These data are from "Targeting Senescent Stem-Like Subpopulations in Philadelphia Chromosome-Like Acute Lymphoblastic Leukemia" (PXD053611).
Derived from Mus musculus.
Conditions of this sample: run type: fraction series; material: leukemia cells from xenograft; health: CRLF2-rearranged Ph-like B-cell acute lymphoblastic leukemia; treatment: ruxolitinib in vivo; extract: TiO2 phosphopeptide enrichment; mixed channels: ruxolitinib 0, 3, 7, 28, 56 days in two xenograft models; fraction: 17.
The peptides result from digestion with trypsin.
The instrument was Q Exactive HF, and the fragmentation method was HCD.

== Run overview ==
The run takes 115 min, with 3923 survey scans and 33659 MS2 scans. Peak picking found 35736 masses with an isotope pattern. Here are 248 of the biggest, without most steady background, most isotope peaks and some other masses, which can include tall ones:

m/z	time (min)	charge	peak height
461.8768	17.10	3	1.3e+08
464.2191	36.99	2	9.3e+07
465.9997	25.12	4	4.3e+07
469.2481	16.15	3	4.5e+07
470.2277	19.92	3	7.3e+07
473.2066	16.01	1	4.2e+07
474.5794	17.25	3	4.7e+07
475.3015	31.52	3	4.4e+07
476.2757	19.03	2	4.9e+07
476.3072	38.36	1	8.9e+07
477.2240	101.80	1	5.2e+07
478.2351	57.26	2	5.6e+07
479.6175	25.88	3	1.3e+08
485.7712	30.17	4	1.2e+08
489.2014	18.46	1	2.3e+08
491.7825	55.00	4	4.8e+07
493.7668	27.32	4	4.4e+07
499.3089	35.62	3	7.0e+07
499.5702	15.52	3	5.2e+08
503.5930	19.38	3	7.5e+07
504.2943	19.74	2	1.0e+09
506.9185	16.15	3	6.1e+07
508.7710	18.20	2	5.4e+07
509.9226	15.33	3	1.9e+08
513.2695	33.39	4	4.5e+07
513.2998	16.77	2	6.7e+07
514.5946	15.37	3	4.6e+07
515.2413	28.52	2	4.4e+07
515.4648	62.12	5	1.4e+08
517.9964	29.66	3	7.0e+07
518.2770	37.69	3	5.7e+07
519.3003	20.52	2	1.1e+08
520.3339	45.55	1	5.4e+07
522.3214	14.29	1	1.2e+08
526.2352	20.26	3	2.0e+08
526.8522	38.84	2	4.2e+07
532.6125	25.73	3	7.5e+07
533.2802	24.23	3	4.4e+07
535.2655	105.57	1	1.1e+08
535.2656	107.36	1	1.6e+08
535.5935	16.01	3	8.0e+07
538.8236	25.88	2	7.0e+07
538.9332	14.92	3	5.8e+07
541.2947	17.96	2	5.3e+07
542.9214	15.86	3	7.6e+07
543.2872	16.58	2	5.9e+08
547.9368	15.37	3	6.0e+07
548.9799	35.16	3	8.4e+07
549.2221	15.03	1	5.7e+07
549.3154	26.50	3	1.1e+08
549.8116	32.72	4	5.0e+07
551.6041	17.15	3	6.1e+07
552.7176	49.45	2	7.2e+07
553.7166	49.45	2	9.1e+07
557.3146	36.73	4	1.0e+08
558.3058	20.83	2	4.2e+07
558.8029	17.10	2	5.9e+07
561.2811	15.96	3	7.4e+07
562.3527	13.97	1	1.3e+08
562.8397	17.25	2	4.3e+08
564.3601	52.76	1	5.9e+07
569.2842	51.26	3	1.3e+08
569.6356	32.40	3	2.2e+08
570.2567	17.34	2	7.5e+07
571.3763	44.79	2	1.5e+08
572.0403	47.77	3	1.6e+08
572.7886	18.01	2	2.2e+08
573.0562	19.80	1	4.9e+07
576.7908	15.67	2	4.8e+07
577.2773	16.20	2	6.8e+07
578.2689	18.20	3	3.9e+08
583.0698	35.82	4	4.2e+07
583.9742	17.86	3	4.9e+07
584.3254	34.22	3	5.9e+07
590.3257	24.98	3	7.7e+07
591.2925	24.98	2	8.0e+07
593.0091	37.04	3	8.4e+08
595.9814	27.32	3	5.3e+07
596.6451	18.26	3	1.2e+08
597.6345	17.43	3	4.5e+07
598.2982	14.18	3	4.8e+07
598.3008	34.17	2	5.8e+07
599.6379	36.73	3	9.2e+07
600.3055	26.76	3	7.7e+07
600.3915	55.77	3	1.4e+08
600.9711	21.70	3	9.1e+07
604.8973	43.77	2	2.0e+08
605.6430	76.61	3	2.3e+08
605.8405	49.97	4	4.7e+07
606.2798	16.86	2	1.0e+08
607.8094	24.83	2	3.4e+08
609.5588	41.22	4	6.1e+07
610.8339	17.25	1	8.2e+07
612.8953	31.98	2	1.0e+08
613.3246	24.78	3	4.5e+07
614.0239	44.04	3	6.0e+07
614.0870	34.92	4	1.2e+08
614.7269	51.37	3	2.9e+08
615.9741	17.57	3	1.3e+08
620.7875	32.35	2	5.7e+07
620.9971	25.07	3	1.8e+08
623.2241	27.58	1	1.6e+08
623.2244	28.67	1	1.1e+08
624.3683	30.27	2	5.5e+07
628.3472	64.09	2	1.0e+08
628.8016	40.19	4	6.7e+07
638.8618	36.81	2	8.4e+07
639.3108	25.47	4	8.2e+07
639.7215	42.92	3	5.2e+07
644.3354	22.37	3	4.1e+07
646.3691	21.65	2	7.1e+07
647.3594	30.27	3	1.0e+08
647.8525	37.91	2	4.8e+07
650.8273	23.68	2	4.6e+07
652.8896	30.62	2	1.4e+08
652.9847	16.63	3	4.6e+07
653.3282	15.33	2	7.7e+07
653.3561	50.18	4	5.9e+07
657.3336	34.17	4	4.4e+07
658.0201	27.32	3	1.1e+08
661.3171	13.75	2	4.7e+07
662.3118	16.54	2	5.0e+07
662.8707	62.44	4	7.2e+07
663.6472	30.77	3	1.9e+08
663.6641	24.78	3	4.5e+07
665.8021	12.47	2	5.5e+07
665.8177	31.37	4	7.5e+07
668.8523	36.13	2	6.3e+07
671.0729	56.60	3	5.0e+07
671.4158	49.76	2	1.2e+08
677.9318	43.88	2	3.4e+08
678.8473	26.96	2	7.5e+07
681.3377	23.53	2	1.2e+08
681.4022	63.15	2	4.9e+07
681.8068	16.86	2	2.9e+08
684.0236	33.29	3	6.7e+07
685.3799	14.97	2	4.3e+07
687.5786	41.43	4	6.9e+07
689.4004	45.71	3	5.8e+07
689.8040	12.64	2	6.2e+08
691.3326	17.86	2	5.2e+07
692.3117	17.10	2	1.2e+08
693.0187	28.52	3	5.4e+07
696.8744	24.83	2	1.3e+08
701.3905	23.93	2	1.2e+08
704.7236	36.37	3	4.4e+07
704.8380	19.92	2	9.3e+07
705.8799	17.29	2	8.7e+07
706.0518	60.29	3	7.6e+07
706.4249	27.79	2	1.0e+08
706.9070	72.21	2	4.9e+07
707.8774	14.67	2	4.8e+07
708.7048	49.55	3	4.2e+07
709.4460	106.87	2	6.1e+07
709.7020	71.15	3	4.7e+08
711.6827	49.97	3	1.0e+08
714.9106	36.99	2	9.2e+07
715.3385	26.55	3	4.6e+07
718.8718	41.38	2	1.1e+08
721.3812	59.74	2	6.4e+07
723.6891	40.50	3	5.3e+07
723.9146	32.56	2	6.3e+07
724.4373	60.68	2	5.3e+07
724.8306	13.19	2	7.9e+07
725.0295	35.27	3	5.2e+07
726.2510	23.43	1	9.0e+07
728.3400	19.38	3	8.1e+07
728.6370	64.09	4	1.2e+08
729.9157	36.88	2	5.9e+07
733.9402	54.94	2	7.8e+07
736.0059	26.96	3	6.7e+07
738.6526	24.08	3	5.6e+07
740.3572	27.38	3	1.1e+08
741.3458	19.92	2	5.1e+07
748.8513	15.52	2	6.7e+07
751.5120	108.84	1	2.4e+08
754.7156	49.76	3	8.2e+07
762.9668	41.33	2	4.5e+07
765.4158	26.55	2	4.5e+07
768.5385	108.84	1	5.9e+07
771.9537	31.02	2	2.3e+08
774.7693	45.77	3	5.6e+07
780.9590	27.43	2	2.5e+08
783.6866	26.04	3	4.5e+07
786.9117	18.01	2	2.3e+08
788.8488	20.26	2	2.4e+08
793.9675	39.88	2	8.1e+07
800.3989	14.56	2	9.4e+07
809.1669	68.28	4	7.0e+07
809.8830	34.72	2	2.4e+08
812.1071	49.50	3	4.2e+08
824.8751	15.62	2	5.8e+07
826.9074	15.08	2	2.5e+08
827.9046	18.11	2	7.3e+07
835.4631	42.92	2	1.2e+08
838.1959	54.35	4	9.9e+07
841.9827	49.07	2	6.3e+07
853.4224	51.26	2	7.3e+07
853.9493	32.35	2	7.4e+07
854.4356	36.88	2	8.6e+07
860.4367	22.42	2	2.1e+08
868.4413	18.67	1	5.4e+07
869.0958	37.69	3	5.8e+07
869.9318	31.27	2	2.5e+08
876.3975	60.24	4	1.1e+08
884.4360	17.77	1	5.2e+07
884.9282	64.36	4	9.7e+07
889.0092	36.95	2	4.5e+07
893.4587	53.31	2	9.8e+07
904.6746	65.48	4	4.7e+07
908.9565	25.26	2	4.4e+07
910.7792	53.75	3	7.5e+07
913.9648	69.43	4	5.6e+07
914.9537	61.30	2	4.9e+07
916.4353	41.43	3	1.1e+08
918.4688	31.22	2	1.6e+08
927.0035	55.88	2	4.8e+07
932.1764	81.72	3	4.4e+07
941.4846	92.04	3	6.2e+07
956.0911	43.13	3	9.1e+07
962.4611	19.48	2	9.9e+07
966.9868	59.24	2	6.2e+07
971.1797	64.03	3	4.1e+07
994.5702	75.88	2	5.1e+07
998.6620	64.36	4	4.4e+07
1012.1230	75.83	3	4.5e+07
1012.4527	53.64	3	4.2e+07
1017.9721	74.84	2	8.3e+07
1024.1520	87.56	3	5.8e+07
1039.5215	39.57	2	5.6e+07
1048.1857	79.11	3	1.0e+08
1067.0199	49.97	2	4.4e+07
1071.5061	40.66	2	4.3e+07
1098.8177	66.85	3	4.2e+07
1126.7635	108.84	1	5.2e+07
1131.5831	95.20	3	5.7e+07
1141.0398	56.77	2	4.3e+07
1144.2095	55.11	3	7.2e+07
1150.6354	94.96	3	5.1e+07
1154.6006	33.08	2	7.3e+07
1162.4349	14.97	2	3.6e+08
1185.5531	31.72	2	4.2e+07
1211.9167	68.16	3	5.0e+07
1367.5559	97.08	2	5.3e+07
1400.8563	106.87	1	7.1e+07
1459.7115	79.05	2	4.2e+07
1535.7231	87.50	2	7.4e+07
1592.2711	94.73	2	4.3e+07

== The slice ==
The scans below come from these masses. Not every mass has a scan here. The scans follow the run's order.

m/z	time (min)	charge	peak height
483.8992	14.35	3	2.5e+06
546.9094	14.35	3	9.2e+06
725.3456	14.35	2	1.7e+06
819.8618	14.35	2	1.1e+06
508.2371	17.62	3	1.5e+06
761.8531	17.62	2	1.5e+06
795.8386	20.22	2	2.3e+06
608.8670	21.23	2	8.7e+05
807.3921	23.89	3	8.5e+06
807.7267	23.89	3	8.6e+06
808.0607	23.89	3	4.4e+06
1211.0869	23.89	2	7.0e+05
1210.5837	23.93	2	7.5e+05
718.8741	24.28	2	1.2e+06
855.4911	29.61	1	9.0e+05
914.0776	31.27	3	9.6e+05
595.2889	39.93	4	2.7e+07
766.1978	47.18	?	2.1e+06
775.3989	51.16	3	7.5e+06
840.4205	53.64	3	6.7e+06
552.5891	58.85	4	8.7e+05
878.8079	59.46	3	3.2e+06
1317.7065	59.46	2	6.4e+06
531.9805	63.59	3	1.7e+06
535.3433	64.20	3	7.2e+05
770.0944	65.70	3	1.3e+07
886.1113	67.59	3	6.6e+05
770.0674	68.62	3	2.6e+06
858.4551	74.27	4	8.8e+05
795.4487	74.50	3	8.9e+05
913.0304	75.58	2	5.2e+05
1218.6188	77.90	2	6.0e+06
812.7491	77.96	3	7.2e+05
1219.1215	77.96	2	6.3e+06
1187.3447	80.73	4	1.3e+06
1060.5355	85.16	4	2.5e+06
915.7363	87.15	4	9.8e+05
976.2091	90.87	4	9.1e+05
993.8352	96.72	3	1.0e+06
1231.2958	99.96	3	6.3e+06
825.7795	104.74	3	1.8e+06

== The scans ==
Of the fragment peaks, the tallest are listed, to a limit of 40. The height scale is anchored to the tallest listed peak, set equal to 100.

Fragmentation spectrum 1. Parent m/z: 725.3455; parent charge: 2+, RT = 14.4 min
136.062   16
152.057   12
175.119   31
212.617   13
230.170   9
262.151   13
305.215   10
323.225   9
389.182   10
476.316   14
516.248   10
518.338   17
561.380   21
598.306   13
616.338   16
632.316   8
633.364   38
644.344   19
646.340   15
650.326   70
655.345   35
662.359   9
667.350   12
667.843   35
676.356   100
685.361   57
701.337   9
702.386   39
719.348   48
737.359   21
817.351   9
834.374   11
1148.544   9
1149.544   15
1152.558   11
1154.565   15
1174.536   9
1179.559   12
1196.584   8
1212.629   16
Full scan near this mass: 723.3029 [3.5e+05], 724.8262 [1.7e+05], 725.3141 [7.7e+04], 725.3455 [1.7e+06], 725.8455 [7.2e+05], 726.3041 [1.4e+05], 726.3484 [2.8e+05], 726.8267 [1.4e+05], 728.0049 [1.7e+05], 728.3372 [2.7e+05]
Assignment: [+304.2071]-GRDS[+79.9663]PYQSR - very high, 99%
Assignments:
175.119	y1+
262.151	y2+
650.326	y5+
518.338	b2+
633.364	b3+
632.316	y5-H2O+
719.348	y6-H3PO4+
834.374	y7-H3PO4+
616.338	b3-NH3+
702.386	b4-H3PO4+
676.356	parent-H3PO4++
389.182	int PYQ
305.215	intact tag

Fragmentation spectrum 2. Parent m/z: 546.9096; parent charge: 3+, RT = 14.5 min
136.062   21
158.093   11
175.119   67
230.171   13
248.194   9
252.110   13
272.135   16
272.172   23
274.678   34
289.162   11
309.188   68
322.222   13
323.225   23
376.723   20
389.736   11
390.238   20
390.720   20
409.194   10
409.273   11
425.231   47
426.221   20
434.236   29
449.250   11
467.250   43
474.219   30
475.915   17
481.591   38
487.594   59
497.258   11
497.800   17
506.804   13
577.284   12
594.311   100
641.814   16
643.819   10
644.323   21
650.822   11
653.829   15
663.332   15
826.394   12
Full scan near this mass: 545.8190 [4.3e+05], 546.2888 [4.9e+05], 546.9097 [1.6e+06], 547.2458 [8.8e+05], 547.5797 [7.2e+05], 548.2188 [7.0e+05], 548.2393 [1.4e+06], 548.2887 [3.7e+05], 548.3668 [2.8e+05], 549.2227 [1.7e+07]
Assignment: [+304.2071]-SRS[+79.9663]YS[+79.9663]PAHNR - high, 90% or [+304.2071]-S[+79.9663]RSYS[+79.9663]PAHNR - very low, 5%
Assignments under the best match:
175.119	y1+
289.162	y2+
426.221	y3+
497.258	y4+
594.311	y5+
274.678	b2++
158.093	y1-NH3+
272.135	y2-NH3+
409.194	y3-NH3+
577.284	y5-NH3+
663.332	y6-H3PO4+
826.394	y7-H3PO4+
309.188	b3-H3PO4++
390.720	b4-H3PO4++
474.219	b5-H3PO4++
252.110	int HN

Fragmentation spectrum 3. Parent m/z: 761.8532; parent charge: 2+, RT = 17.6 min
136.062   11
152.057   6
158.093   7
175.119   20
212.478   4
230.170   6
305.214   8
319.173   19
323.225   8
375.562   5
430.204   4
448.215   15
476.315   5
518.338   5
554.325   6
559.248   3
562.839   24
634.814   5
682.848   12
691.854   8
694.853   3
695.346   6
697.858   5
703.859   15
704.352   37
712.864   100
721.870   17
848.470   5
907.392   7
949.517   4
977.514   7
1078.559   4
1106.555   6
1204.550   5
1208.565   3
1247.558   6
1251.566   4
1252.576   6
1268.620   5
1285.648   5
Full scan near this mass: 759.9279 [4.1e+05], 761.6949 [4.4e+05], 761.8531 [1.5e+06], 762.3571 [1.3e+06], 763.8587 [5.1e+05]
Assignment: [+304.2071]-GRGFGS[+79.9663]EEGSR - very high, 99%
Assignments:
175.119	y1+
319.173	y3+
448.215	y4+
518.338	b2+
158.093	y1-NH3+
430.204	y4-H2O+
559.248	y5-H2O+
907.392	y9-H3PO4+
848.470	b6-H3PO4+
977.514	b7-H3PO4+
1106.555	b8-H3PO4+
712.864	parent-H3PO4++
305.214	intact tag

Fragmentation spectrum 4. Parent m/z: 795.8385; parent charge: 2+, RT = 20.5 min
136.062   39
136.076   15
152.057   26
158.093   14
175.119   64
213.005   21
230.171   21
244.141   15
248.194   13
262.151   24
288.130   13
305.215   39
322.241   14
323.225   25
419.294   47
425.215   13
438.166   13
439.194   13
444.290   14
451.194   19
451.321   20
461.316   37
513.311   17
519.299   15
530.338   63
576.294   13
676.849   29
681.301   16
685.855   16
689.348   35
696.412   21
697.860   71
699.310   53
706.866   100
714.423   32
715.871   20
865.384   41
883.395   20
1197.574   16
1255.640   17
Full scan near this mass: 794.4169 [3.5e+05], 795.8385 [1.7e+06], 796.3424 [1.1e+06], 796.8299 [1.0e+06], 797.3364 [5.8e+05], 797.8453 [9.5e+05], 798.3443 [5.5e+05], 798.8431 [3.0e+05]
Assignment: none found

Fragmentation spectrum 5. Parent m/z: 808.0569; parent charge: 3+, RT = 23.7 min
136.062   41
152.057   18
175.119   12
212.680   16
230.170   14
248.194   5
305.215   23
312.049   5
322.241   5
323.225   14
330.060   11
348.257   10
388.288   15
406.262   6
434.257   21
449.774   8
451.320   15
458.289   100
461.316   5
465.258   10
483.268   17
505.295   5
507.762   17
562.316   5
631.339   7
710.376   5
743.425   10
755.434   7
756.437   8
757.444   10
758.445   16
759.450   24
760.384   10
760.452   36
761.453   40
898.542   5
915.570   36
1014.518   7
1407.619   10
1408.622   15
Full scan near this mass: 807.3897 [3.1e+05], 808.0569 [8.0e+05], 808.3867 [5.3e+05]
Assignment: [+304.2071]-EAGS[+79.9663]EAESSSADPGPGRK[+304.2071] selected as M+2 - low, 55% or [+304.2071]-EAGSEAES[+79.9663]SSADPGPGRK[+304.2071] selected as M+2 - very low, 10% or [+304.2071]-EAGSEAESS[+79.9663]SADPGPGRK[+304.2071] selected as M+2 - very low, 5% or [+304.2071]-EAGSEAESSS[+79.9663]ADPGPGRK[+304.2071] selected as M+2 - very low, 5%
Assignments under the best match:
451.320	y1+
915.570	y6+
458.289	y6++
434.257	b1+
505.295	b2+
562.316	b3+
898.542	y6-NH3+
449.774	y6-NH3++
631.339	b4-H3PO4+
760.384	b5-H3PO4+
1407.619	b12-H3PO4+
406.262	a1+
465.258	int PGPGR
305.215	intact tag
1408.622	b12-H3PO4+ M+1

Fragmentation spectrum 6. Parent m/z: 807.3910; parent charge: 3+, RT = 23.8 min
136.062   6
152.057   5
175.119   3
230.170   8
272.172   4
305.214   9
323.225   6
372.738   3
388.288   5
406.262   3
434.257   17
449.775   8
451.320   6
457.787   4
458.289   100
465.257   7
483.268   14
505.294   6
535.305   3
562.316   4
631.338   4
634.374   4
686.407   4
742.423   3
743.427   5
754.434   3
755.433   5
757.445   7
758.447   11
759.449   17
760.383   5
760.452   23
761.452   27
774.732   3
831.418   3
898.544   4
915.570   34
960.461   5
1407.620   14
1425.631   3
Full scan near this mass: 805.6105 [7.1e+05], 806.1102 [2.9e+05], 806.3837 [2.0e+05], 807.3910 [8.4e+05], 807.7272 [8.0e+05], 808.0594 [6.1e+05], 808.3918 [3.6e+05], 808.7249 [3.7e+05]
Assignment: [+304.2071]-EAGS[+79.9663]EAESSSADPGPGRK[+304.2071] - high, 95%
Assignments:
451.320	y1+
915.570	y6+
458.289	y6++
434.257	b1+
505.294	b2+
562.316	b3+
372.738	y4-NH3++
898.544	y6-NH3+
449.775	y6-NH3++
631.338	b4-H3PO4+
760.383	b5-H3PO4+
831.418	b6-H3PO4+
960.461	b7-H3PO4+
1407.620	b12-H3PO4+
406.262	a1+
774.732	parent-H3PO4+++
465.257	int PGPGR
305.214	intact tag

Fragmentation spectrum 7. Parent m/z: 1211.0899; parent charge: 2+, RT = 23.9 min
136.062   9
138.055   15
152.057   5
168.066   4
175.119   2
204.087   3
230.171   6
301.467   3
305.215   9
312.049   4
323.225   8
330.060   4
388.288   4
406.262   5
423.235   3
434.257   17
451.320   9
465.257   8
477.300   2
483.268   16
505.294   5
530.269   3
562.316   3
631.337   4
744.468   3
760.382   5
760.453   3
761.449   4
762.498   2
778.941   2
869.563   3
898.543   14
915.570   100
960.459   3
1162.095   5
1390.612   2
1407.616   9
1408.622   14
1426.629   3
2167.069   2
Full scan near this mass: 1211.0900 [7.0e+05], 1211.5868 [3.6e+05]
Assignment: [+304.2071]-EAGS[+79.9663]EAESSSADPGPGRK[+304.2071] selected as M+1 - moderate, 70% or [+304.2071]-EAGSEAES[+79.9663]SSADPGPGRK[+304.2071] selected as M+1 - very low, 5% or [+304.2071]-EAGSEAESS[+79.9663]SADPGPGRK[+304.2071] selected as M+1 - very low, 5%
Assignments under the best match:
451.320	y1+
915.570	y6+
434.257	b1+
505.294	b2+
562.316	b3+
744.468	y4-NH3+
898.543	y6-NH3+
631.337	b4-H3PO4+
760.382	b5-H3PO4+
960.459	b7-H3PO4+
1407.616	b12-H3PO4+
406.262	a1+
477.300	a2+
465.257	int PGPGR
305.215	intact tag
1408.622	b12-H3PO4+ M+1

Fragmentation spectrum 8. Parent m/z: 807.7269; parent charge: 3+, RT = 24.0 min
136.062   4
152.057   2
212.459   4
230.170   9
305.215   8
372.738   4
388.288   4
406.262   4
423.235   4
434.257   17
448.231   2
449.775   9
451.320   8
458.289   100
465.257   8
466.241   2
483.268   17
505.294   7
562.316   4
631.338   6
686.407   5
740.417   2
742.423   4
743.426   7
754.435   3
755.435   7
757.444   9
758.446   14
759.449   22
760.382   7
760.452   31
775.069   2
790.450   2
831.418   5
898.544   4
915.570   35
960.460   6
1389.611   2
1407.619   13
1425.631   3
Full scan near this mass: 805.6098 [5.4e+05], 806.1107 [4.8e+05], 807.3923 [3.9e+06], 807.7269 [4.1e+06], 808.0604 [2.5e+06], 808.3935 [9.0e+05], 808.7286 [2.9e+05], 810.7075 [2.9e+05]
Assignment: [+304.2071]-EAGS[+79.9663]EAESSSADPGPGRK[+304.2071] selected as M+1 - high, 90%
Assignments:
451.320	y1+
915.570	y6+
458.289	y6++
434.257	b1+
505.294	b2+
562.316	b3+
372.738	y4-NH3++
898.544	y6-NH3+
449.775	y6-NH3++
631.338	b4-H3PO4+
760.382	b5-H3PO4+
831.418	b6-H3PO4+
960.460	b7-H3PO4+
1407.619	b12-H3PO4+
406.262	a1+
465.257	int PGPGR
305.215	intact tag

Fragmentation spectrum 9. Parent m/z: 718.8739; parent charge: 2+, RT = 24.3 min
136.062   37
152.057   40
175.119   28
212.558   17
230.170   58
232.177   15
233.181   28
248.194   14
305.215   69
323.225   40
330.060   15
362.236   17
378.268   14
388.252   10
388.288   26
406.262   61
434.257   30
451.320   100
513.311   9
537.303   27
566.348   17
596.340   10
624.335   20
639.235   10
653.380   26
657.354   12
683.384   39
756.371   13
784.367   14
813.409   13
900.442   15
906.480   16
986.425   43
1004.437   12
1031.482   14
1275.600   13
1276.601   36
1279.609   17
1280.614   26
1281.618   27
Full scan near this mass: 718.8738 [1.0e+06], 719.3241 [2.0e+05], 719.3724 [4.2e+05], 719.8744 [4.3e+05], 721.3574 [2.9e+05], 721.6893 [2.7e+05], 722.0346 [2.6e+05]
Assignment: [+304.2071]-TMSC[+57.0215]SDK[+304.2071] - very high, 99%
Assignments:
451.320	y1+
566.348	y2+
653.380	y3+
813.409	y4+
900.442	y5+
1031.482	y6+
406.262	b1+
537.303	b2+
624.335	b3+
784.367	b4+
986.425	b6+
378.268	a1+
596.340	a3+
756.371	a4+
305.215	intact tag

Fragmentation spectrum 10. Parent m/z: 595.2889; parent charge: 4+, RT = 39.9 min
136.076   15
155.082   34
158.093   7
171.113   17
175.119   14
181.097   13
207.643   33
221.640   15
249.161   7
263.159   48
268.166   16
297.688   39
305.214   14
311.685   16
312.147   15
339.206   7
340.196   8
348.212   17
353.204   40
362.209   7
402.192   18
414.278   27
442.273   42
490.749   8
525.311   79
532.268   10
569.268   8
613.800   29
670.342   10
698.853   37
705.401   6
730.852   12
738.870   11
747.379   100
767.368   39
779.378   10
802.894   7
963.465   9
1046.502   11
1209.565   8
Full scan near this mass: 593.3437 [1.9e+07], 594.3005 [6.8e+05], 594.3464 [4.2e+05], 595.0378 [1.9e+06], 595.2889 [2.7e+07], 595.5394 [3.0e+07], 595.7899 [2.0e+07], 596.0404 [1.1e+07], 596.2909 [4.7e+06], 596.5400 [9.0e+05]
Assignment: [+304.2071]-HT[+79.9663]PTPGIYM[+15.9949]GRPTYGSSR - moderate, 70% or [+304.2071]-HT[+79.9663]PTP[+15.9949]GIYMGRPTYGSSR - very low, 25%
Assignments under the best match:
175.119	y1+
569.268	y5+
767.368	y7+
490.749	y9++
730.852	y13++
779.378	y14++
442.273	b1+
221.640	b1++
312.147	b2++
158.093	y1-NH3+
963.465	y9-NH3+
698.853	y13-CH4SO++
747.379	y14-CH4SO++
525.311	b2-H3PO4+
263.159	b2-H3PO4++
311.685	b3-H3PO4++
362.209	b4-H3PO4++
402.192	b4-H2O++
414.278	a1+
155.082	int PG
171.113	int GI
268.166	int PGI
136.076	Imm-Y
305.214	intact tag

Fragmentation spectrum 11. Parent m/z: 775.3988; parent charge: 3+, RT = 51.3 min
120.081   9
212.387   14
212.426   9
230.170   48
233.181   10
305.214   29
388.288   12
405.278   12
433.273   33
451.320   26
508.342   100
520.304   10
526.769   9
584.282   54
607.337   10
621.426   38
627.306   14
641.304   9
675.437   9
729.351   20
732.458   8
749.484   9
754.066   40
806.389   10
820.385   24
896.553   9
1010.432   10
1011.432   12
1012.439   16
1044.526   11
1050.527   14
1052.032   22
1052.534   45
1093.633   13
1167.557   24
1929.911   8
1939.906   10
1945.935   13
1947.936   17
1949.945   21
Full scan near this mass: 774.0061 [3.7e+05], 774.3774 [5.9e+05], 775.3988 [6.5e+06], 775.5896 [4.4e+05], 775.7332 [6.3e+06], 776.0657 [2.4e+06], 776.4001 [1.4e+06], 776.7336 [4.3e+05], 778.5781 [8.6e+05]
Assignment: [+304.2071]-QSSSSRDDNM[+15.9949]FQIGK[+304.2071] - very high, 99%
Assignments:
451.320	y1+
508.342	y2+
621.426	y3+
749.484	y4+
896.553	y5+
433.273	b1+
520.304	b2+
607.337	b3+
1052.534	b7+
526.769	b7++
1167.557	b8+
584.282	b8++
641.304	b9++
732.458	y4-NH3+
1093.633	y7-CH4SO+
405.278	a1+
754.066	parent-CH4SO+++
120.081	Imm-F
305.214	intact tag

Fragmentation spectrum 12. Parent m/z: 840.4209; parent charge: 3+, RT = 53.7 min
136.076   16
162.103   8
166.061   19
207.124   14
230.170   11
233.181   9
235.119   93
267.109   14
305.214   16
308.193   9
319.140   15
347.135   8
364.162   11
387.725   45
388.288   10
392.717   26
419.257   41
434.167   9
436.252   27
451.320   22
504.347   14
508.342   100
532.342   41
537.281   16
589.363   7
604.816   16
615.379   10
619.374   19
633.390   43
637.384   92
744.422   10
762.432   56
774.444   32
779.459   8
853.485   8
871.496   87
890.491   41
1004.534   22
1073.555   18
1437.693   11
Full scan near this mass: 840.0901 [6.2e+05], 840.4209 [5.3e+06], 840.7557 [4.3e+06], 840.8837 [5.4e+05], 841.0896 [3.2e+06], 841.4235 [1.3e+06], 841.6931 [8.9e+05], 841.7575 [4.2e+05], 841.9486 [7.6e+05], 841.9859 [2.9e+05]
Assignment: [+304.2071]-NLTEQNS[+79.9663]YSNIPHEGK[+304.2071] - high, 90% or [+304.2071]-NLTEQNSYS[+79.9663]NIPHEGK[+304.2071] - very low, 10%
Assignments under the best match:
451.320	y1+
508.342	y2+
637.384	y3+
774.444	y4+
387.725	y4++
871.496	y5+
436.252	y5++
419.257	b1+
532.342	b2+
633.390	b3+
762.432	b4+
890.491	b5+
1004.534	b6+
619.374	y3-H2O+
853.485	y5-H2O+
615.379	b3-H2O+
744.422	b4-H2O+
1073.555	b7-H3PO4+
1437.693	b10-H3PO4+
504.347	a2+
207.124	int PH-CO
235.119	int PH
267.109	int HE
364.162	int PHE
136.076	Imm-Y
305.214	intact tag

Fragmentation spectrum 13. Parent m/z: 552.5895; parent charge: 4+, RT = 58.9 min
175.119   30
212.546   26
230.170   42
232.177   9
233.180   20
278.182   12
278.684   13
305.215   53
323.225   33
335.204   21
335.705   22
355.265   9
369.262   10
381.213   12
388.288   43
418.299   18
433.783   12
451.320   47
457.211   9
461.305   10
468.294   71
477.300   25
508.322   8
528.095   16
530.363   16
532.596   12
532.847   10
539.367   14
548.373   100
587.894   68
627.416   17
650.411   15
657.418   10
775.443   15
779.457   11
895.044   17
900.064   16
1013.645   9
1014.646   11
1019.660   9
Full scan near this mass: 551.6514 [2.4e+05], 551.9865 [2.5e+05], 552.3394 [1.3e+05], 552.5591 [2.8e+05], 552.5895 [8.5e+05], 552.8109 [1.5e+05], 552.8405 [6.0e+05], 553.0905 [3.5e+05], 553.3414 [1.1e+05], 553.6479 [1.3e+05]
Assignment: [+304.2071]-K[+304.2071]ES[+79.9663]PPK[+304.2071]PK[+304.2071] - very high, 99%
Assignments:
451.320	y1+
548.373	y2+
539.367	y4++
587.894	y5++
369.262	b1++
433.783	b2++
530.363	y2-H2O+
468.294	b3-H3PO4++
528.095	parent-H3PO4++++
627.416	int PPK[+304.2071]
305.215	intact tag

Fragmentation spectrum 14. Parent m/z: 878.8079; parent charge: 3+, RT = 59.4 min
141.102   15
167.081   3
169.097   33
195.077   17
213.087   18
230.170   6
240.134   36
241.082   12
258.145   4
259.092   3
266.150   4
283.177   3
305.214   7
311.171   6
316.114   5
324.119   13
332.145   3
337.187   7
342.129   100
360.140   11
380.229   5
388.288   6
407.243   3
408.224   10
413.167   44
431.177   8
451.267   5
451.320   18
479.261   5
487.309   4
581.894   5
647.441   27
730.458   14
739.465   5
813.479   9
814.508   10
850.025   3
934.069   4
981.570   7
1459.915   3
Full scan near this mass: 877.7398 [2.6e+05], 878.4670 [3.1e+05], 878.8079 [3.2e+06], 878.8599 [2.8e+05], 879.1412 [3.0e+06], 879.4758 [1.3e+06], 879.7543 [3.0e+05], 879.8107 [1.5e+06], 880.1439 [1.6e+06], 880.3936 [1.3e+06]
Assignment: [+42.0106]-SETAPAAPAAPAPAEK[+304.2071]T[+79.9663]PVK[+304.2071] - very high, 99%
Assignments:
451.320	y1+
647.441	y3+
259.092	b2+
360.140	b3+
431.177	b4+
581.894	y5-H3PO4++
1459.915	y8-H3PO4+
730.458	y8-H3PO4++
814.508	y10-H3PO4++
850.025	y11-H3PO4++
934.069	y13-H3PO4++
241.082	b2-H2O+
342.129	b3-H2O+
413.167	b4-H2O+
332.145	a3+
141.102	int AP-CO
169.097	int AP
240.134	int APA
266.150	int PAP
311.171	int APAA
337.187	int PAAP
408.224	int PAAPA
479.261	int PAAPAA
305.214	intact tag

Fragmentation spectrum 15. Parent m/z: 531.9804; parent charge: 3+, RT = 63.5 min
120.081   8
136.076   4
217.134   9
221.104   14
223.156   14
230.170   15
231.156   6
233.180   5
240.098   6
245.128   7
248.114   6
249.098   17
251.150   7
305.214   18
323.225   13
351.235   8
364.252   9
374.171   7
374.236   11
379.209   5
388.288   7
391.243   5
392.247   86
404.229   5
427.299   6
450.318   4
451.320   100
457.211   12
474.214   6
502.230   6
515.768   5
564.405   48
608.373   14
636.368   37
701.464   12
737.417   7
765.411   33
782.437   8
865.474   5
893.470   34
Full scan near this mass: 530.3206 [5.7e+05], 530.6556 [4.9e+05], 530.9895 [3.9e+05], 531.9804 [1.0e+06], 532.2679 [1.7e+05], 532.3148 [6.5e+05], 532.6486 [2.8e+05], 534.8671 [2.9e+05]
Assignment: [+304.2071]-SPFEQHIK[+304.2071] - very high, 99%
Assignments:
451.320	y1+
564.405	y2+
701.464	y3+
351.235	y3++
392.247	b1+
636.368	b3+
765.411	b4+
893.470	b5+
515.768	b6++
364.252	a1+
608.373	a3+
737.417	a4+
865.474	a5+
217.134	int PF-CO
223.156	int HI-CO
245.128	int PF
251.150	int HI
374.171	int PFE
379.209	int QHI
502.230	int PFEQ
120.081	Imm-F
305.214	intact tag

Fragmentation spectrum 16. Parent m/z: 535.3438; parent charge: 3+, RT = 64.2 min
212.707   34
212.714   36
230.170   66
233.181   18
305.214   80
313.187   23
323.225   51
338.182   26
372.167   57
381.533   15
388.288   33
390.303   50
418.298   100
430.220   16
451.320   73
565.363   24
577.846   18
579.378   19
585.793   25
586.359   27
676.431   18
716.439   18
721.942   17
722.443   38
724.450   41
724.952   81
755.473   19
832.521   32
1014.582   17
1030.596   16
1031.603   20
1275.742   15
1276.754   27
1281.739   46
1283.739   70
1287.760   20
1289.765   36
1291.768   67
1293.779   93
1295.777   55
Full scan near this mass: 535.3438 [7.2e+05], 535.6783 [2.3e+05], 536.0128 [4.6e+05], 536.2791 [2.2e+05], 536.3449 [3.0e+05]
Assignment: [+304.2071]-LPTRPGLNK[+304.2071] - moderate, 80%
Assignments:
451.320	y1+
565.363	y2+
832.521	y5+
418.298	b1+
755.473	b4-NH3+
390.303	a1+
305.214	intact tag

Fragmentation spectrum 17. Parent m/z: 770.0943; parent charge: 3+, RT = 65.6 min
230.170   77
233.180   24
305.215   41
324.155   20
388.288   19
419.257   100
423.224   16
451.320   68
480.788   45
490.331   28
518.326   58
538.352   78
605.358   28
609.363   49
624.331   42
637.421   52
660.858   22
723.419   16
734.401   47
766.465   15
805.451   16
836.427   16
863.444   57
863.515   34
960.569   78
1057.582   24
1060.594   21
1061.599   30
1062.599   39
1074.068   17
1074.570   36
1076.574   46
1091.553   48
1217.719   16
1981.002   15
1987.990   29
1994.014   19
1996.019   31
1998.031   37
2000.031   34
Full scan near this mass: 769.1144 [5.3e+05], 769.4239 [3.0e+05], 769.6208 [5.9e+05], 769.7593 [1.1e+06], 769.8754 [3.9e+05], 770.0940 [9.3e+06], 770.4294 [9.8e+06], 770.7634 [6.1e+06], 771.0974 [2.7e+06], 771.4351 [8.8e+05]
Assignment: [+304.2071]-NVSEELDRTPPEVSK[+304.2071] - very high, 99%
Assignments:
451.320	y1+
538.352	y2+
637.421	y3+
766.465	y4+
863.515	y5+
960.569	y6+
480.788	y6++
1217.719	y8+
609.363	y8++
723.419	y10++
419.257	b1+
518.326	b2+
605.358	b3+
734.401	b4+
863.444	b5+
1091.553	b7+
624.331	b8++
836.427	b12++
490.331	a2+
324.155	int PPE
423.224	int PPEV
305.215	intact tag

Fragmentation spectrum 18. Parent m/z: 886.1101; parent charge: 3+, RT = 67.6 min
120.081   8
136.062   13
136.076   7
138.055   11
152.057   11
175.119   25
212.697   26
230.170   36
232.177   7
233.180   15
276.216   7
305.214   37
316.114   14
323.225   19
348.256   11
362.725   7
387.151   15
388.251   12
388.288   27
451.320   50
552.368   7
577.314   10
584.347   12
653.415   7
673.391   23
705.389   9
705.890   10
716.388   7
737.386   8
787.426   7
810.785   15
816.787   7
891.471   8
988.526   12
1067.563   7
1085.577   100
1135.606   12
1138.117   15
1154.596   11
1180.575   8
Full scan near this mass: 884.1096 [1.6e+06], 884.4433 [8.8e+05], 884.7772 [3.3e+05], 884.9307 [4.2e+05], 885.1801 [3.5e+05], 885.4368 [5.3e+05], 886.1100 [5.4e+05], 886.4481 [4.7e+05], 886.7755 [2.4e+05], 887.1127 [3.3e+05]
Assignment: [+304.2071]-M[+15.9949]SM[+15.9949]TGAGK[+304.2071]S[+79.9663]PPSVQSLAMR - moderate, 80% or [+304.2071]-M[+15.9949]S[+79.9663]M[+15.9949]TGAGK[+304.2071]SPPSVQSLAMR - very low, 5%
Assignments under the best match:
175.119	y1+
577.314	y5+
891.471	y8+
988.526	y9+
1085.577	y10+
1067.563	y10-H2O+
1154.596	y11-H3PO4+
737.386	b9-H3PO4++
305.214	intact tag

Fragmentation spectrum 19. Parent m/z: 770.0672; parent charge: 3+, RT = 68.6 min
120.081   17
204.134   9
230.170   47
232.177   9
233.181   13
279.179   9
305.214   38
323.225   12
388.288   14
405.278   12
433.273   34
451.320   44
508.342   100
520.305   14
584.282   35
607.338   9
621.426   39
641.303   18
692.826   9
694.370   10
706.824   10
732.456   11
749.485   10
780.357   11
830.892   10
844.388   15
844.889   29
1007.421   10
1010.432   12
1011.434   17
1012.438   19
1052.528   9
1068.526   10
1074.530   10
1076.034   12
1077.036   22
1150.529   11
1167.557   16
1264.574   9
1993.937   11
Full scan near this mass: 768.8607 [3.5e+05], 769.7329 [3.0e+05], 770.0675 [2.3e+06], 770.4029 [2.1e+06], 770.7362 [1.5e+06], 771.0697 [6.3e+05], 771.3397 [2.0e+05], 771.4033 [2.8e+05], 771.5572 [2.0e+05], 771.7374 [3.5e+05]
Relative to scan 11, this peptide measures about 15.99 Da lighter. Shared peaks include scan 11's b7+, b8+, b8++, b9++, y1+, y2+, y3+ and y4+.
Assignment: [+304.2071]-QSSSSRDDNMFQIGK[+304.2071] - very high, 99%
Assignments:
451.320	y1+
508.342	y2+
621.426	y3+
749.485	y4+
433.273	b1+
520.305	b2+
607.338	b3+
694.370	b4+
1052.528	b7+
1167.557	b8+
584.282	b8++
641.303	b9++
706.824	b10++
780.357	b11++
844.388	b12++
732.456	y4-NH3+
1150.529	b8-NH3+
1264.574	b9-NH3+
405.278	a1+
120.081	Imm-F
305.214	intact tag
844.889	b12++ M+1

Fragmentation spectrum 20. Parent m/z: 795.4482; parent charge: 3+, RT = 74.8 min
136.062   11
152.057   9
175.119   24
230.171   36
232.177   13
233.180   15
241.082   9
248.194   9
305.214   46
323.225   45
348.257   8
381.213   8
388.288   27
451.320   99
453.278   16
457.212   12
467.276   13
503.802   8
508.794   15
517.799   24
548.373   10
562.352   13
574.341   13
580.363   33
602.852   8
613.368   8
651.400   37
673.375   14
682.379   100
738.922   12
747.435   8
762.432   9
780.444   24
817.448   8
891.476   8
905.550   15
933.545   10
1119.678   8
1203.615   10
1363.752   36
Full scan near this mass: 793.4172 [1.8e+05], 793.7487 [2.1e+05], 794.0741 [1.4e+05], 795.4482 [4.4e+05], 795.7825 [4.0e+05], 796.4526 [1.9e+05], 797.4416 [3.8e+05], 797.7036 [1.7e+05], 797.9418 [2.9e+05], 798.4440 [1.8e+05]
Assignment: [+304.2071]-RSTQGVTLTDLQEAEK[+304.2071] - very high, 99%
Assignments:
451.320	y1+
580.363	y2+
651.400	y3+
780.444	y4+
933.545	b6+
467.276	b6++
517.799	b7++
574.341	b8++
1363.752	b10+
682.379	b10++
738.922	b11++
562.352	y2-H2O+
762.432	y4-H2O+
891.476	y5-NH3+
817.448	b5-NH3+
508.794	b7-H2O++
673.375	b10-H2O++
905.550	a6+
305.214	intact tag

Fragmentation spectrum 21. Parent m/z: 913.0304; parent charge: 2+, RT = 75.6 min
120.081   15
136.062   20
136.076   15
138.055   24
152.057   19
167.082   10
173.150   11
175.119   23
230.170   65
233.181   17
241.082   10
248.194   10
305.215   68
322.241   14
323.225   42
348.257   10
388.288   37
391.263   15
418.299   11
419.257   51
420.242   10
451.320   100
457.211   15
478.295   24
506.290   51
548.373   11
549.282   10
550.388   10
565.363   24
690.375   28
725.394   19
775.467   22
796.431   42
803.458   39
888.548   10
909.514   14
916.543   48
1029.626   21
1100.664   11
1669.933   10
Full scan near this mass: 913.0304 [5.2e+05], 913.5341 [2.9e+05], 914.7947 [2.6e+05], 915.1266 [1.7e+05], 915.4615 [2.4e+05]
Assignment: [+304.2071]-NSPSLLIAC[+57.0215]NK[+304.2071] - very high, 99%
Assignments:
451.320	y1+
565.363	y2+
725.394	y3+
796.431	y4+
909.514	y5+
419.257	b1+
506.290	b2+
690.375	b4+
803.458	b5+
916.543	b6+
1029.626	b7+
1100.664	b8+
391.263	a1+
478.295	a2+
775.467	a5+
888.548	a6+
305.215	intact tag

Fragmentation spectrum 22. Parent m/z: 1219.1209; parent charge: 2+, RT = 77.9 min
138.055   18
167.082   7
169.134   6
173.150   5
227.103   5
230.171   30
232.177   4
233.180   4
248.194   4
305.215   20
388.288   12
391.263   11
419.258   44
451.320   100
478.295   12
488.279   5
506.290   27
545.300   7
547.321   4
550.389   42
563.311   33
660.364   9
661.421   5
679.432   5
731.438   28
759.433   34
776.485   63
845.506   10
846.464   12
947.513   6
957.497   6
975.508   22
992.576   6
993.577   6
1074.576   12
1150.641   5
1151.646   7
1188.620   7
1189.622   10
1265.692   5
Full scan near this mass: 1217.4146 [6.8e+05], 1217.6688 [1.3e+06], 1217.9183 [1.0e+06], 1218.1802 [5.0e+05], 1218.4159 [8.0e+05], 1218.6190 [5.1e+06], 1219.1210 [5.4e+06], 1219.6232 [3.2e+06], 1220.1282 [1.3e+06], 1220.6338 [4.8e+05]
Assignment: [+304.2071]-NSGPVSEVNTGFS[+79.9663]PEVK[+304.2071] selected as M+1 - very high, 99%
Assignments:
451.320	y1+
550.389	y2+
679.432	y3+
776.485	y4+
419.258	b1+
506.290	b2+
563.311	b3+
660.364	b4+
759.433	b5+
846.464	b6+
975.508	b7+
1074.576	b8+
1188.620	b9+
661.421	y3-H2O+
845.506	y5-H3PO4+
992.576	y6-H3PO4+
1150.641	y8-H3PO4+
488.279	b2-H2O+
545.300	b3-H2O+
957.497	b7-H2O+
391.263	a1+
478.295	a2+
731.438	a5+
947.513	a7+
227.103	int PE
305.215	intact tag
993.577	y6-H3PO4+ M+1
1151.646	y8-H3PO4+ M+1
1189.622	b9+ M+1

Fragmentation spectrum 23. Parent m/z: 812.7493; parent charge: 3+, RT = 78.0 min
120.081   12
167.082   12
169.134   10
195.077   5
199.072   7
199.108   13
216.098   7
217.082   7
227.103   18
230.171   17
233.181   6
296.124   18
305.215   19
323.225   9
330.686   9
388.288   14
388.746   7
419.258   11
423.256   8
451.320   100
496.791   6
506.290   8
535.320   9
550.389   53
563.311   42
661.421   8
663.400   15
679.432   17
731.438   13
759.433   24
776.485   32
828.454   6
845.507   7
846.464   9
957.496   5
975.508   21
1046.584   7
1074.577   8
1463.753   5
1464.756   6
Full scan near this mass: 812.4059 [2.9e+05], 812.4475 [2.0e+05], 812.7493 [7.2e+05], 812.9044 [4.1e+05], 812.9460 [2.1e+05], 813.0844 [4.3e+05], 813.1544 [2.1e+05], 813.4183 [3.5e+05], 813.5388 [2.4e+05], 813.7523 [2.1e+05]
Assignment: [+304.2071]-NSGPVSEVNTGFS[+79.9663]PEVK[+304.2071] - very high, 99%
Assignments:
451.320	y1+
550.389	y2+
679.432	y3+
776.485	y4+
388.746	y4++
419.258	b1+
506.290	b2+
563.311	b3+
759.433	b5+
846.464	b6+
975.508	b7+
1074.577	b8+
661.421	y3-H2O+
845.507	y5-H3PO4+
423.256	y5-H3PO4++
496.791	y6-H3PO4++
828.454	b6-H2O+
957.496	b7-H2O+
535.320	a3+
731.438	a5+
1046.584	a8+
199.072	int SE-H2O
199.108	int PE-CO
216.098	int NT
217.082	int SE
227.103	int PE
120.081	Imm-F
305.215	intact tag

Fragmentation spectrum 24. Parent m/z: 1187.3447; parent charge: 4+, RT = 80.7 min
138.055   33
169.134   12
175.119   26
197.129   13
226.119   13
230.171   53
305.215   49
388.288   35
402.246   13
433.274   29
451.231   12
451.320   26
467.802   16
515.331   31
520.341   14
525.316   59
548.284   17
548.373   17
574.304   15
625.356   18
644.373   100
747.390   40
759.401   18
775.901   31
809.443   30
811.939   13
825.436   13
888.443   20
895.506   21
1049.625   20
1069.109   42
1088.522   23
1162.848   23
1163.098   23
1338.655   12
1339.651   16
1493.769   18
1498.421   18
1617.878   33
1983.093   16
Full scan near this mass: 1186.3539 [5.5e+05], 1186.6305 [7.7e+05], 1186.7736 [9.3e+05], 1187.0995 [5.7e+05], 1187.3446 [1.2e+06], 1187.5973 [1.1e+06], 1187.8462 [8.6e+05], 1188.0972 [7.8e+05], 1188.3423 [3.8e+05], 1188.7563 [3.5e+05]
Assignment: [+304.2071]-QK[+304.2071]S[+79.9663]DAEEDGVTGSQDEEDSK[+304.2071]PK[+304.2071]AEEDEILNR selected as M+1 - very high, 99%
Assignments:
175.119	y1+
402.246	y3+
515.331	y4+
644.373	y5+
759.401	y6+
888.443	y7+
1088.522	y9+
1617.878	y11+
809.443	y11++
1069.109	y13++
433.274	b1+
574.304	b4++
467.802	b3-H3PO4++
1049.625	b4-H3PO4+
525.316	b4-H3PO4++
625.356	b6-H3PO4++
1493.769	b8-H3PO4+
747.390	b8-H3PO4++
775.901	b9-H3PO4++
825.436	b10-H3PO4++
520.341	int SK[+304.2071]
305.215	intact tag

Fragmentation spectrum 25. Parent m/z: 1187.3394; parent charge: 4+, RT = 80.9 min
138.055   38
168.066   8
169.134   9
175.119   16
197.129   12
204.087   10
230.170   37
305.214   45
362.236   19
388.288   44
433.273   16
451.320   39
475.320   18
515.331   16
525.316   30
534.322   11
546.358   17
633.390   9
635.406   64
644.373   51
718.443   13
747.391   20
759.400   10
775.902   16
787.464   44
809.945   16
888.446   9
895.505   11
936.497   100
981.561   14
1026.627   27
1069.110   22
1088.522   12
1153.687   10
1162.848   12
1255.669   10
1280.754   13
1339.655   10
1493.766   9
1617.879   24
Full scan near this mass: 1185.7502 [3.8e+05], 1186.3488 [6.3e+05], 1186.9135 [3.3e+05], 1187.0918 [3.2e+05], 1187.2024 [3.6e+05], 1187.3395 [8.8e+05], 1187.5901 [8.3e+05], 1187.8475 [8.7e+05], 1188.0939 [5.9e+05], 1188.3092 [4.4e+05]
Assignment: [+304.2071]-QK[+304.2071]S[+79.9663]DAEEDGVTGSQDEEDSK[+304.2071]PK[+304.2071]AEEDEILNR selected as M+1 - high, 90%
Assignments:
175.119	y1+
515.331	y4+
644.373	y5+
759.400	y6+
888.446	y7+
1088.522	y9+
1617.879	y11+
1069.110	y13++
1255.669	y16++
433.273	b1+
525.316	b4-H3PO4++
1493.766	b8-H3PO4+
747.391	b8-H3PO4++
775.902	b9-H3PO4++
633.390	int K[+304.2071]AE
305.214	intact tag

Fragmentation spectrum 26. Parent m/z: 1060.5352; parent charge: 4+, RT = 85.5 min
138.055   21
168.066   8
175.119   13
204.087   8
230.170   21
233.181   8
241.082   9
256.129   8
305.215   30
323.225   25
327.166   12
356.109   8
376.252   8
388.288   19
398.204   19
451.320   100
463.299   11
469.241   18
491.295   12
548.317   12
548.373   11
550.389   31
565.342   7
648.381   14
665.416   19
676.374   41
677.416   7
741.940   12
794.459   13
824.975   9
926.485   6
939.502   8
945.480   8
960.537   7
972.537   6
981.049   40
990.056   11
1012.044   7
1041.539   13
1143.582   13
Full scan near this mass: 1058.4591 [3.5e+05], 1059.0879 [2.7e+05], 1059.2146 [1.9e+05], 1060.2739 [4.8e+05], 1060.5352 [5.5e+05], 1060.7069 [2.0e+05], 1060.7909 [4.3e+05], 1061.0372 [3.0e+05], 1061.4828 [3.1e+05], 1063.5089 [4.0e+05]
Assignment: [+304.2071]-WGQPPS[+79.9663]PTPVPRPPDADPNTPS[+79.9663]PK[+304.2071]PLEGRPER selected as M+1 - moderate, 65% or [+304.2071]-WGQPPSPT[+79.9663]PVPRPPDADPNTPS[+79.9663]PK[+304.2071]PLEGRPER selected as M+1 - very low, 15%
Assignments under the best match:
175.119	y1+
741.940	y10++
491.295	b1+
548.317	b2+
676.374	b3+
824.975	y12-H3PO4++
981.049	y15-H3PO4++
939.502	b6-H3PO4+
1041.539	b17-H3PO4++
463.299	a1+
648.381	a3+
305.215	intact tag

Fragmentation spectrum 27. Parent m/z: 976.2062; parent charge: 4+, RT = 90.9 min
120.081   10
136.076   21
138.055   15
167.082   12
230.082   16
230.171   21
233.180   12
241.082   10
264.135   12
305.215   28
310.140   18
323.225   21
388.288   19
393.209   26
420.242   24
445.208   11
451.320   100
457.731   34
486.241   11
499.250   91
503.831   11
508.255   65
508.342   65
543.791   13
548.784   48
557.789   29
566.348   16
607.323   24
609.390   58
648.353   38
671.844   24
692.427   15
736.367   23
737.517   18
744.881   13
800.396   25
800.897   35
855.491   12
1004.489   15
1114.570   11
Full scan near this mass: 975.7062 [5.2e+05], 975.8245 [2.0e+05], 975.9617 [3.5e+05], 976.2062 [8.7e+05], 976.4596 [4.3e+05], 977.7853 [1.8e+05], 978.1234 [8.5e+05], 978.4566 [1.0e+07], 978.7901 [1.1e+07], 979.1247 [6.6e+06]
Assignment: [+304.2071]-DIDHETVVEEQIIGEN[+0.9840]S[+79.9663]PPDYSEYM[+15.9949]TGK[+304.2071] selected as M+1 - low, 45% or [+304.2071]-DIDHETVVEEQIIGENSPPDY[+79.9663]SEYM[+15.9949]TGK[+304.2071] selected as M+2 - very low, 15% or [+304.2071]-DIDHETVVEEQIIGENS[+79.9663]PPDYSEYM[+15.9949]TGK[+304.2071] selected as M+2 - very low, 15% or [+304.2071]-DIDHETVVEEQIIGENSPPDYSEY[+79.9663]M[+15.9949]TGK[+304.2071] selected as M+2 - very low, 10%
Assignments under the best match:
451.320	y1+
508.342	y2+
609.390	y3+
420.242	b1+
648.353	b3+
393.209	b4++
457.731	b5++
508.255	b6++
1114.570	b7+
557.789	b7++
607.323	b8++
671.844	b9++
736.367	b10++
800.396	b11++
692.427	y4-CH4SO+
855.491	y5-CH4SO+
499.250	b6-H2O++
548.784	b7-H2O++
310.140	int PPD
136.076	Imm-Y
305.215	intact tag
800.897	b11++ M+1

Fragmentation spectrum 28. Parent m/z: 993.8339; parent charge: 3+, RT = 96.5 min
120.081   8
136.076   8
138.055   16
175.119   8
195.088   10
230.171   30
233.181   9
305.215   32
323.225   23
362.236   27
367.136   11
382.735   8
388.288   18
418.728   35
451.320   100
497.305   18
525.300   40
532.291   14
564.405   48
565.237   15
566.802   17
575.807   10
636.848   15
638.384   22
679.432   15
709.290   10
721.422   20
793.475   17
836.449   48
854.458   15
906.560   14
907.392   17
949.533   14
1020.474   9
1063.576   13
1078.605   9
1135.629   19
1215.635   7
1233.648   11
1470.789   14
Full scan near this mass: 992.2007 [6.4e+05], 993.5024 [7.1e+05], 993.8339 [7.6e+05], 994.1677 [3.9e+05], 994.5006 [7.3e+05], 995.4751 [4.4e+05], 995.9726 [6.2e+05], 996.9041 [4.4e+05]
Assignment: [+304.2071]-GYLT[+79.9663]DLNSM[+15.9949]IPTHGGDINDIK[+304.2071] selected as M+1 - very high, 98%
Assignments:
451.320	y1+
564.405	y2+
679.432	y3+
793.475	y4+
906.560	y5+
1078.605	y7+
1135.629	y8+
636.848	y9++
1470.789	y11+
362.236	b1+
525.300	b2+
638.384	b3+
721.422	b4-H3PO4+
836.449	b5-H3PO4+
949.533	b6-H3PO4+
1063.576	b7-H3PO4+
497.305	a2+
195.088	int HG
367.136	int HGGD
565.237	int PTHGGD
136.076	Imm-Y
305.215	intact tag

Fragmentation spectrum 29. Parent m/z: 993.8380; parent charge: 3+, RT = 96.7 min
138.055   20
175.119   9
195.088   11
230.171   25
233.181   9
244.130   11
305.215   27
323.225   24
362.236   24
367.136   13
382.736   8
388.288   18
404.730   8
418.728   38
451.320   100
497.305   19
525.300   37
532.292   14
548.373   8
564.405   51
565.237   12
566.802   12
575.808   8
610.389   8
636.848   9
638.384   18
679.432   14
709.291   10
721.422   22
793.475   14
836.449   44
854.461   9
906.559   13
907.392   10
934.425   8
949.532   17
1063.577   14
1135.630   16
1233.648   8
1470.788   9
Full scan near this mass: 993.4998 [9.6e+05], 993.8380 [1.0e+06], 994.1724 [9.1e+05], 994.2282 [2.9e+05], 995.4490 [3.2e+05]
Assignment: [+304.2071]-GYLT[+79.9663]DLNSM[+15.9949]IPTHGGDINDIK[+304.2071] selected as M+1 - very high, 99%
Assignments:
451.320	y1+
564.405	y2+
679.432	y3+
793.475	y4+
906.559	y5+
1135.630	y8+
636.848	y9++
1470.788	y11+
362.236	b1+
525.300	b2+
638.384	b3+
934.425	b5+
721.422	b4-H3PO4+
836.449	b5-H3PO4+
949.532	b6-H3PO4+
1063.577	b7-H3PO4+
497.305	a2+
610.389	a3+
195.088	int HG
367.136	int HGGD
565.237	int PTHGGD
305.215	intact tag

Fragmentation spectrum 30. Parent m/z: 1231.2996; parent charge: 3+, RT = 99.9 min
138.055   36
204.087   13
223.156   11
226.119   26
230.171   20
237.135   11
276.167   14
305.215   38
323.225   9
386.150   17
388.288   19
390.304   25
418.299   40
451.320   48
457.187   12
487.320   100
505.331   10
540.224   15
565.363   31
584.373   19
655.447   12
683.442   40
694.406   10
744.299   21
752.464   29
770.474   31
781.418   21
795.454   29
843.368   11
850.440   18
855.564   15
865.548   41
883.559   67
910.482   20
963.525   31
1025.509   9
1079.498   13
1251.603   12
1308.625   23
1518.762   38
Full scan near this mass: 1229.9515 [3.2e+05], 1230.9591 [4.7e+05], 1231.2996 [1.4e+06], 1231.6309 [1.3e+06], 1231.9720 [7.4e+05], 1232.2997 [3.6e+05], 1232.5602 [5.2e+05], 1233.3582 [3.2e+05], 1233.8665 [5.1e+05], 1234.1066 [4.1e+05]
Assignment: [+304.2071]-IS[+79.9663]PVSLPQC[+57.0215]ATGEVVHIPIGPEDDTENK[+304.2071] selected as M+1 - very high, 99%
Assignments:
451.320	y1+
565.363	y2+
694.406	y3+
795.454	y4+
910.482	y5+
1025.509	y6+
1251.603	y8+
1308.625	y9+
1518.762	y11+
418.299	b1+
781.418	b4+
487.320	b2-H3PO4+
584.373	b3-H3PO4+
683.442	b4-H3PO4+
770.474	b5-H3PO4+
850.440	b5-H2O+
883.559	b6-H3PO4+
963.525	b6-H2O+
390.304	a1+
226.119	int PQ
237.135	int VH
386.150	int PQC[+57.0215]
457.187	int PQC[+57.0215]A
305.215	intact tag

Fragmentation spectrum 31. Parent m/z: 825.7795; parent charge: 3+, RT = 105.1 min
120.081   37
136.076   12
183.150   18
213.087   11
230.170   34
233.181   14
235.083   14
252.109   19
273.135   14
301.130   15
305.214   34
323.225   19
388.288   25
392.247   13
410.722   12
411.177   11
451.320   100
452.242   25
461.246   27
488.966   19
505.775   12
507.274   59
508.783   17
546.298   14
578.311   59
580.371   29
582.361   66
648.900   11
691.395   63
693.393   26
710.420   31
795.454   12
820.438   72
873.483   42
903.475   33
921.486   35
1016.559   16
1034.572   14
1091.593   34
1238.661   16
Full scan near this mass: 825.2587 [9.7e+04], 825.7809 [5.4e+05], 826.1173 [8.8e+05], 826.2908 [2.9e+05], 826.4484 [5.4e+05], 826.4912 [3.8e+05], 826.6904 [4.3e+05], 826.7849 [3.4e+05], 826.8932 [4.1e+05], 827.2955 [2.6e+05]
Assignment: [+304.2071]-SDALETLGFLNHYQMK[+304.2071] - very high, 99%
Assignments:
451.320	y1+
582.361	y2+
710.420	y3+
873.483	y4+
505.775	y5++
392.247	b1+
507.274	b2+
578.311	b3+
691.395	b4+
820.438	b5+
921.486	b6+
1034.572	b7+
1091.593	b8+
1238.661	b9+
693.393	y3-NH3+
903.475	b6-H2O+
1016.559	b7-H2O+
252.109	int NH
273.135	int HY-CO
301.130	int HY
120.081	Imm-F
136.076	Imm-Y
305.214	intact tag

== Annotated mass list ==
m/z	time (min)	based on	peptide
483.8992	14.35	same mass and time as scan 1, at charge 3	[+304.2071]-GRDS[+79.9663]PYQSR
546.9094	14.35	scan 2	[+304.2071]-SRS[+79.9663]YS[+79.9663]PAHNR (site uncertain)
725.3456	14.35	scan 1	[+304.2071]-GRDS[+79.9663]PYQSR
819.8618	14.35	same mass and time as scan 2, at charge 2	[+304.2071]-SRS[+79.9663]YS[+79.9663]PAHNR (site uncertain)
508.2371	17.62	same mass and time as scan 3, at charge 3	[+304.2071]-GRGFGS[+79.9663]EEGSR
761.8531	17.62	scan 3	[+304.2071]-GRGFGS[+79.9663]EEGSR
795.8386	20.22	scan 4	not assigned
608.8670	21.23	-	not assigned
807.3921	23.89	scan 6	[+304.2071]-EAGS[+79.9663]EAESSSADPGPGRK[+304.2071]
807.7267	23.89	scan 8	[+304.2071]-EAGS[+79.9663]EAESSSADPGPGRK[+304.2071] selected as M+1
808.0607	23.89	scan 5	[+304.2071]-EAGS[+79.9663]EAESSSADPGPGRK[+304.2071] selected as M+2 (uncertain)
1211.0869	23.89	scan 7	[+304.2071]-EAGS[+79.9663]EAESSSADPGPGRK[+304.2071] selected as M+1 (site uncertain)
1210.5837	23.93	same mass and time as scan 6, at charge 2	[+304.2071]-EAGS[+79.9663]EAESSSADPGPGRK[+304.2071]
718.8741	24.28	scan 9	[+304.2071]-TMSC[+57.0215]SDK[+304.2071]
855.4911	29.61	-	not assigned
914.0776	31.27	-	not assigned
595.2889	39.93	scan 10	[+304.2071]-HT[+79.9663]PTPGIYM[+15.9949]GRPTYGSSR (site uncertain)
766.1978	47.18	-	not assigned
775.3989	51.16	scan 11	[+304.2071]-QSSSSRDDNM[+15.9949]FQIGK[+304.2071]
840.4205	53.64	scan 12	[+304.2071]-NLTEQNS[+79.9663]YSNIPHEGK[+304.2071] (site uncertain)
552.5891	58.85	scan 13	[+304.2071]-K[+304.2071]ES[+79.9663]PPK[+304.2071]PK[+304.2071]
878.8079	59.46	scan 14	[+42.0106]-SETAPAAPAAPAPAEK[+304.2071]T[+79.9663]PVK[+304.2071]
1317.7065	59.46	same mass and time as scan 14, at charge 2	[+42.0106]-SETAPAAPAAPAPAEK[+304.2071]T[+79.9663]PVK[+304.2071]
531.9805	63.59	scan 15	[+304.2071]-SPFEQHIK[+304.2071]
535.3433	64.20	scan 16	[+304.2071]-LPTRPGLNK[+304.2071] (uncertain)
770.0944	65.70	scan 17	[+304.2071]-NVSEELDRTPPEVSK[+304.2071]
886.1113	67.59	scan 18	[+304.2071]-M[+15.9949]SM[+15.9949]TGAGK[+304.2071]S[+79.9663]PPSVQSLAMR (site uncertain)
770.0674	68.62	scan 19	[+304.2071]-QSSSSRDDNMFQIGK[+304.2071]
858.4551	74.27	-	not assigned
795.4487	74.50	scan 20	[+304.2071]-RSTQGVTLTDLQEAEK[+304.2071]
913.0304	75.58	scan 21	[+304.2071]-NSPSLLIAC[+57.0215]NK[+304.2071]
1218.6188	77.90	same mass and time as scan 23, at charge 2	[+304.2071]-NSGPVSEVNTGFS[+79.9663]PEVK[+304.2071]
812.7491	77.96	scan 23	[+304.2071]-NSGPVSEVNTGFS[+79.9663]PEVK[+304.2071]
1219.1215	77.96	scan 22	[+304.2071]-NSGPVSEVNTGFS[+79.9663]PEVK[+304.2071] selected as M+1
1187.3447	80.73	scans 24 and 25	[+304.2071]-QK[+304.2071]S[+79.9663]DAEEDGVTGSQDEEDSK[+304.2071]PK[+304.2071]AEEDEILNR selected as M+1
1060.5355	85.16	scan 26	[+304.2071]-WGQPPS[+79.9663]PTPVPRPPDADPNTPS[+79.9663]PK[+304.2071]PLEGRPER selected as M+1 (site uncertain)
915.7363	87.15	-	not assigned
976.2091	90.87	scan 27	[+304.2071]-DIDHETVVEEQIIGEN[+0.9840]S[+79.9663]PPDYSEYM[+15.9949]TGK[+304.2071] selected as M+1 (only a guess)
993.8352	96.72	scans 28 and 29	[+304.2071]-GYLT[+79.9663]DLNSM[+15.9949]IPTHGGDINDIK[+304.2071] selected as M+1
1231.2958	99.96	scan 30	[+304.2071]-IS[+79.9663]PVSLPQC[+57.0215]ATGEVVHIPIGPEDDTENK[+304.2071] selected as M+1
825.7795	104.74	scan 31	[+304.2071]-SDALETLGFLNHYQMK[+304.2071]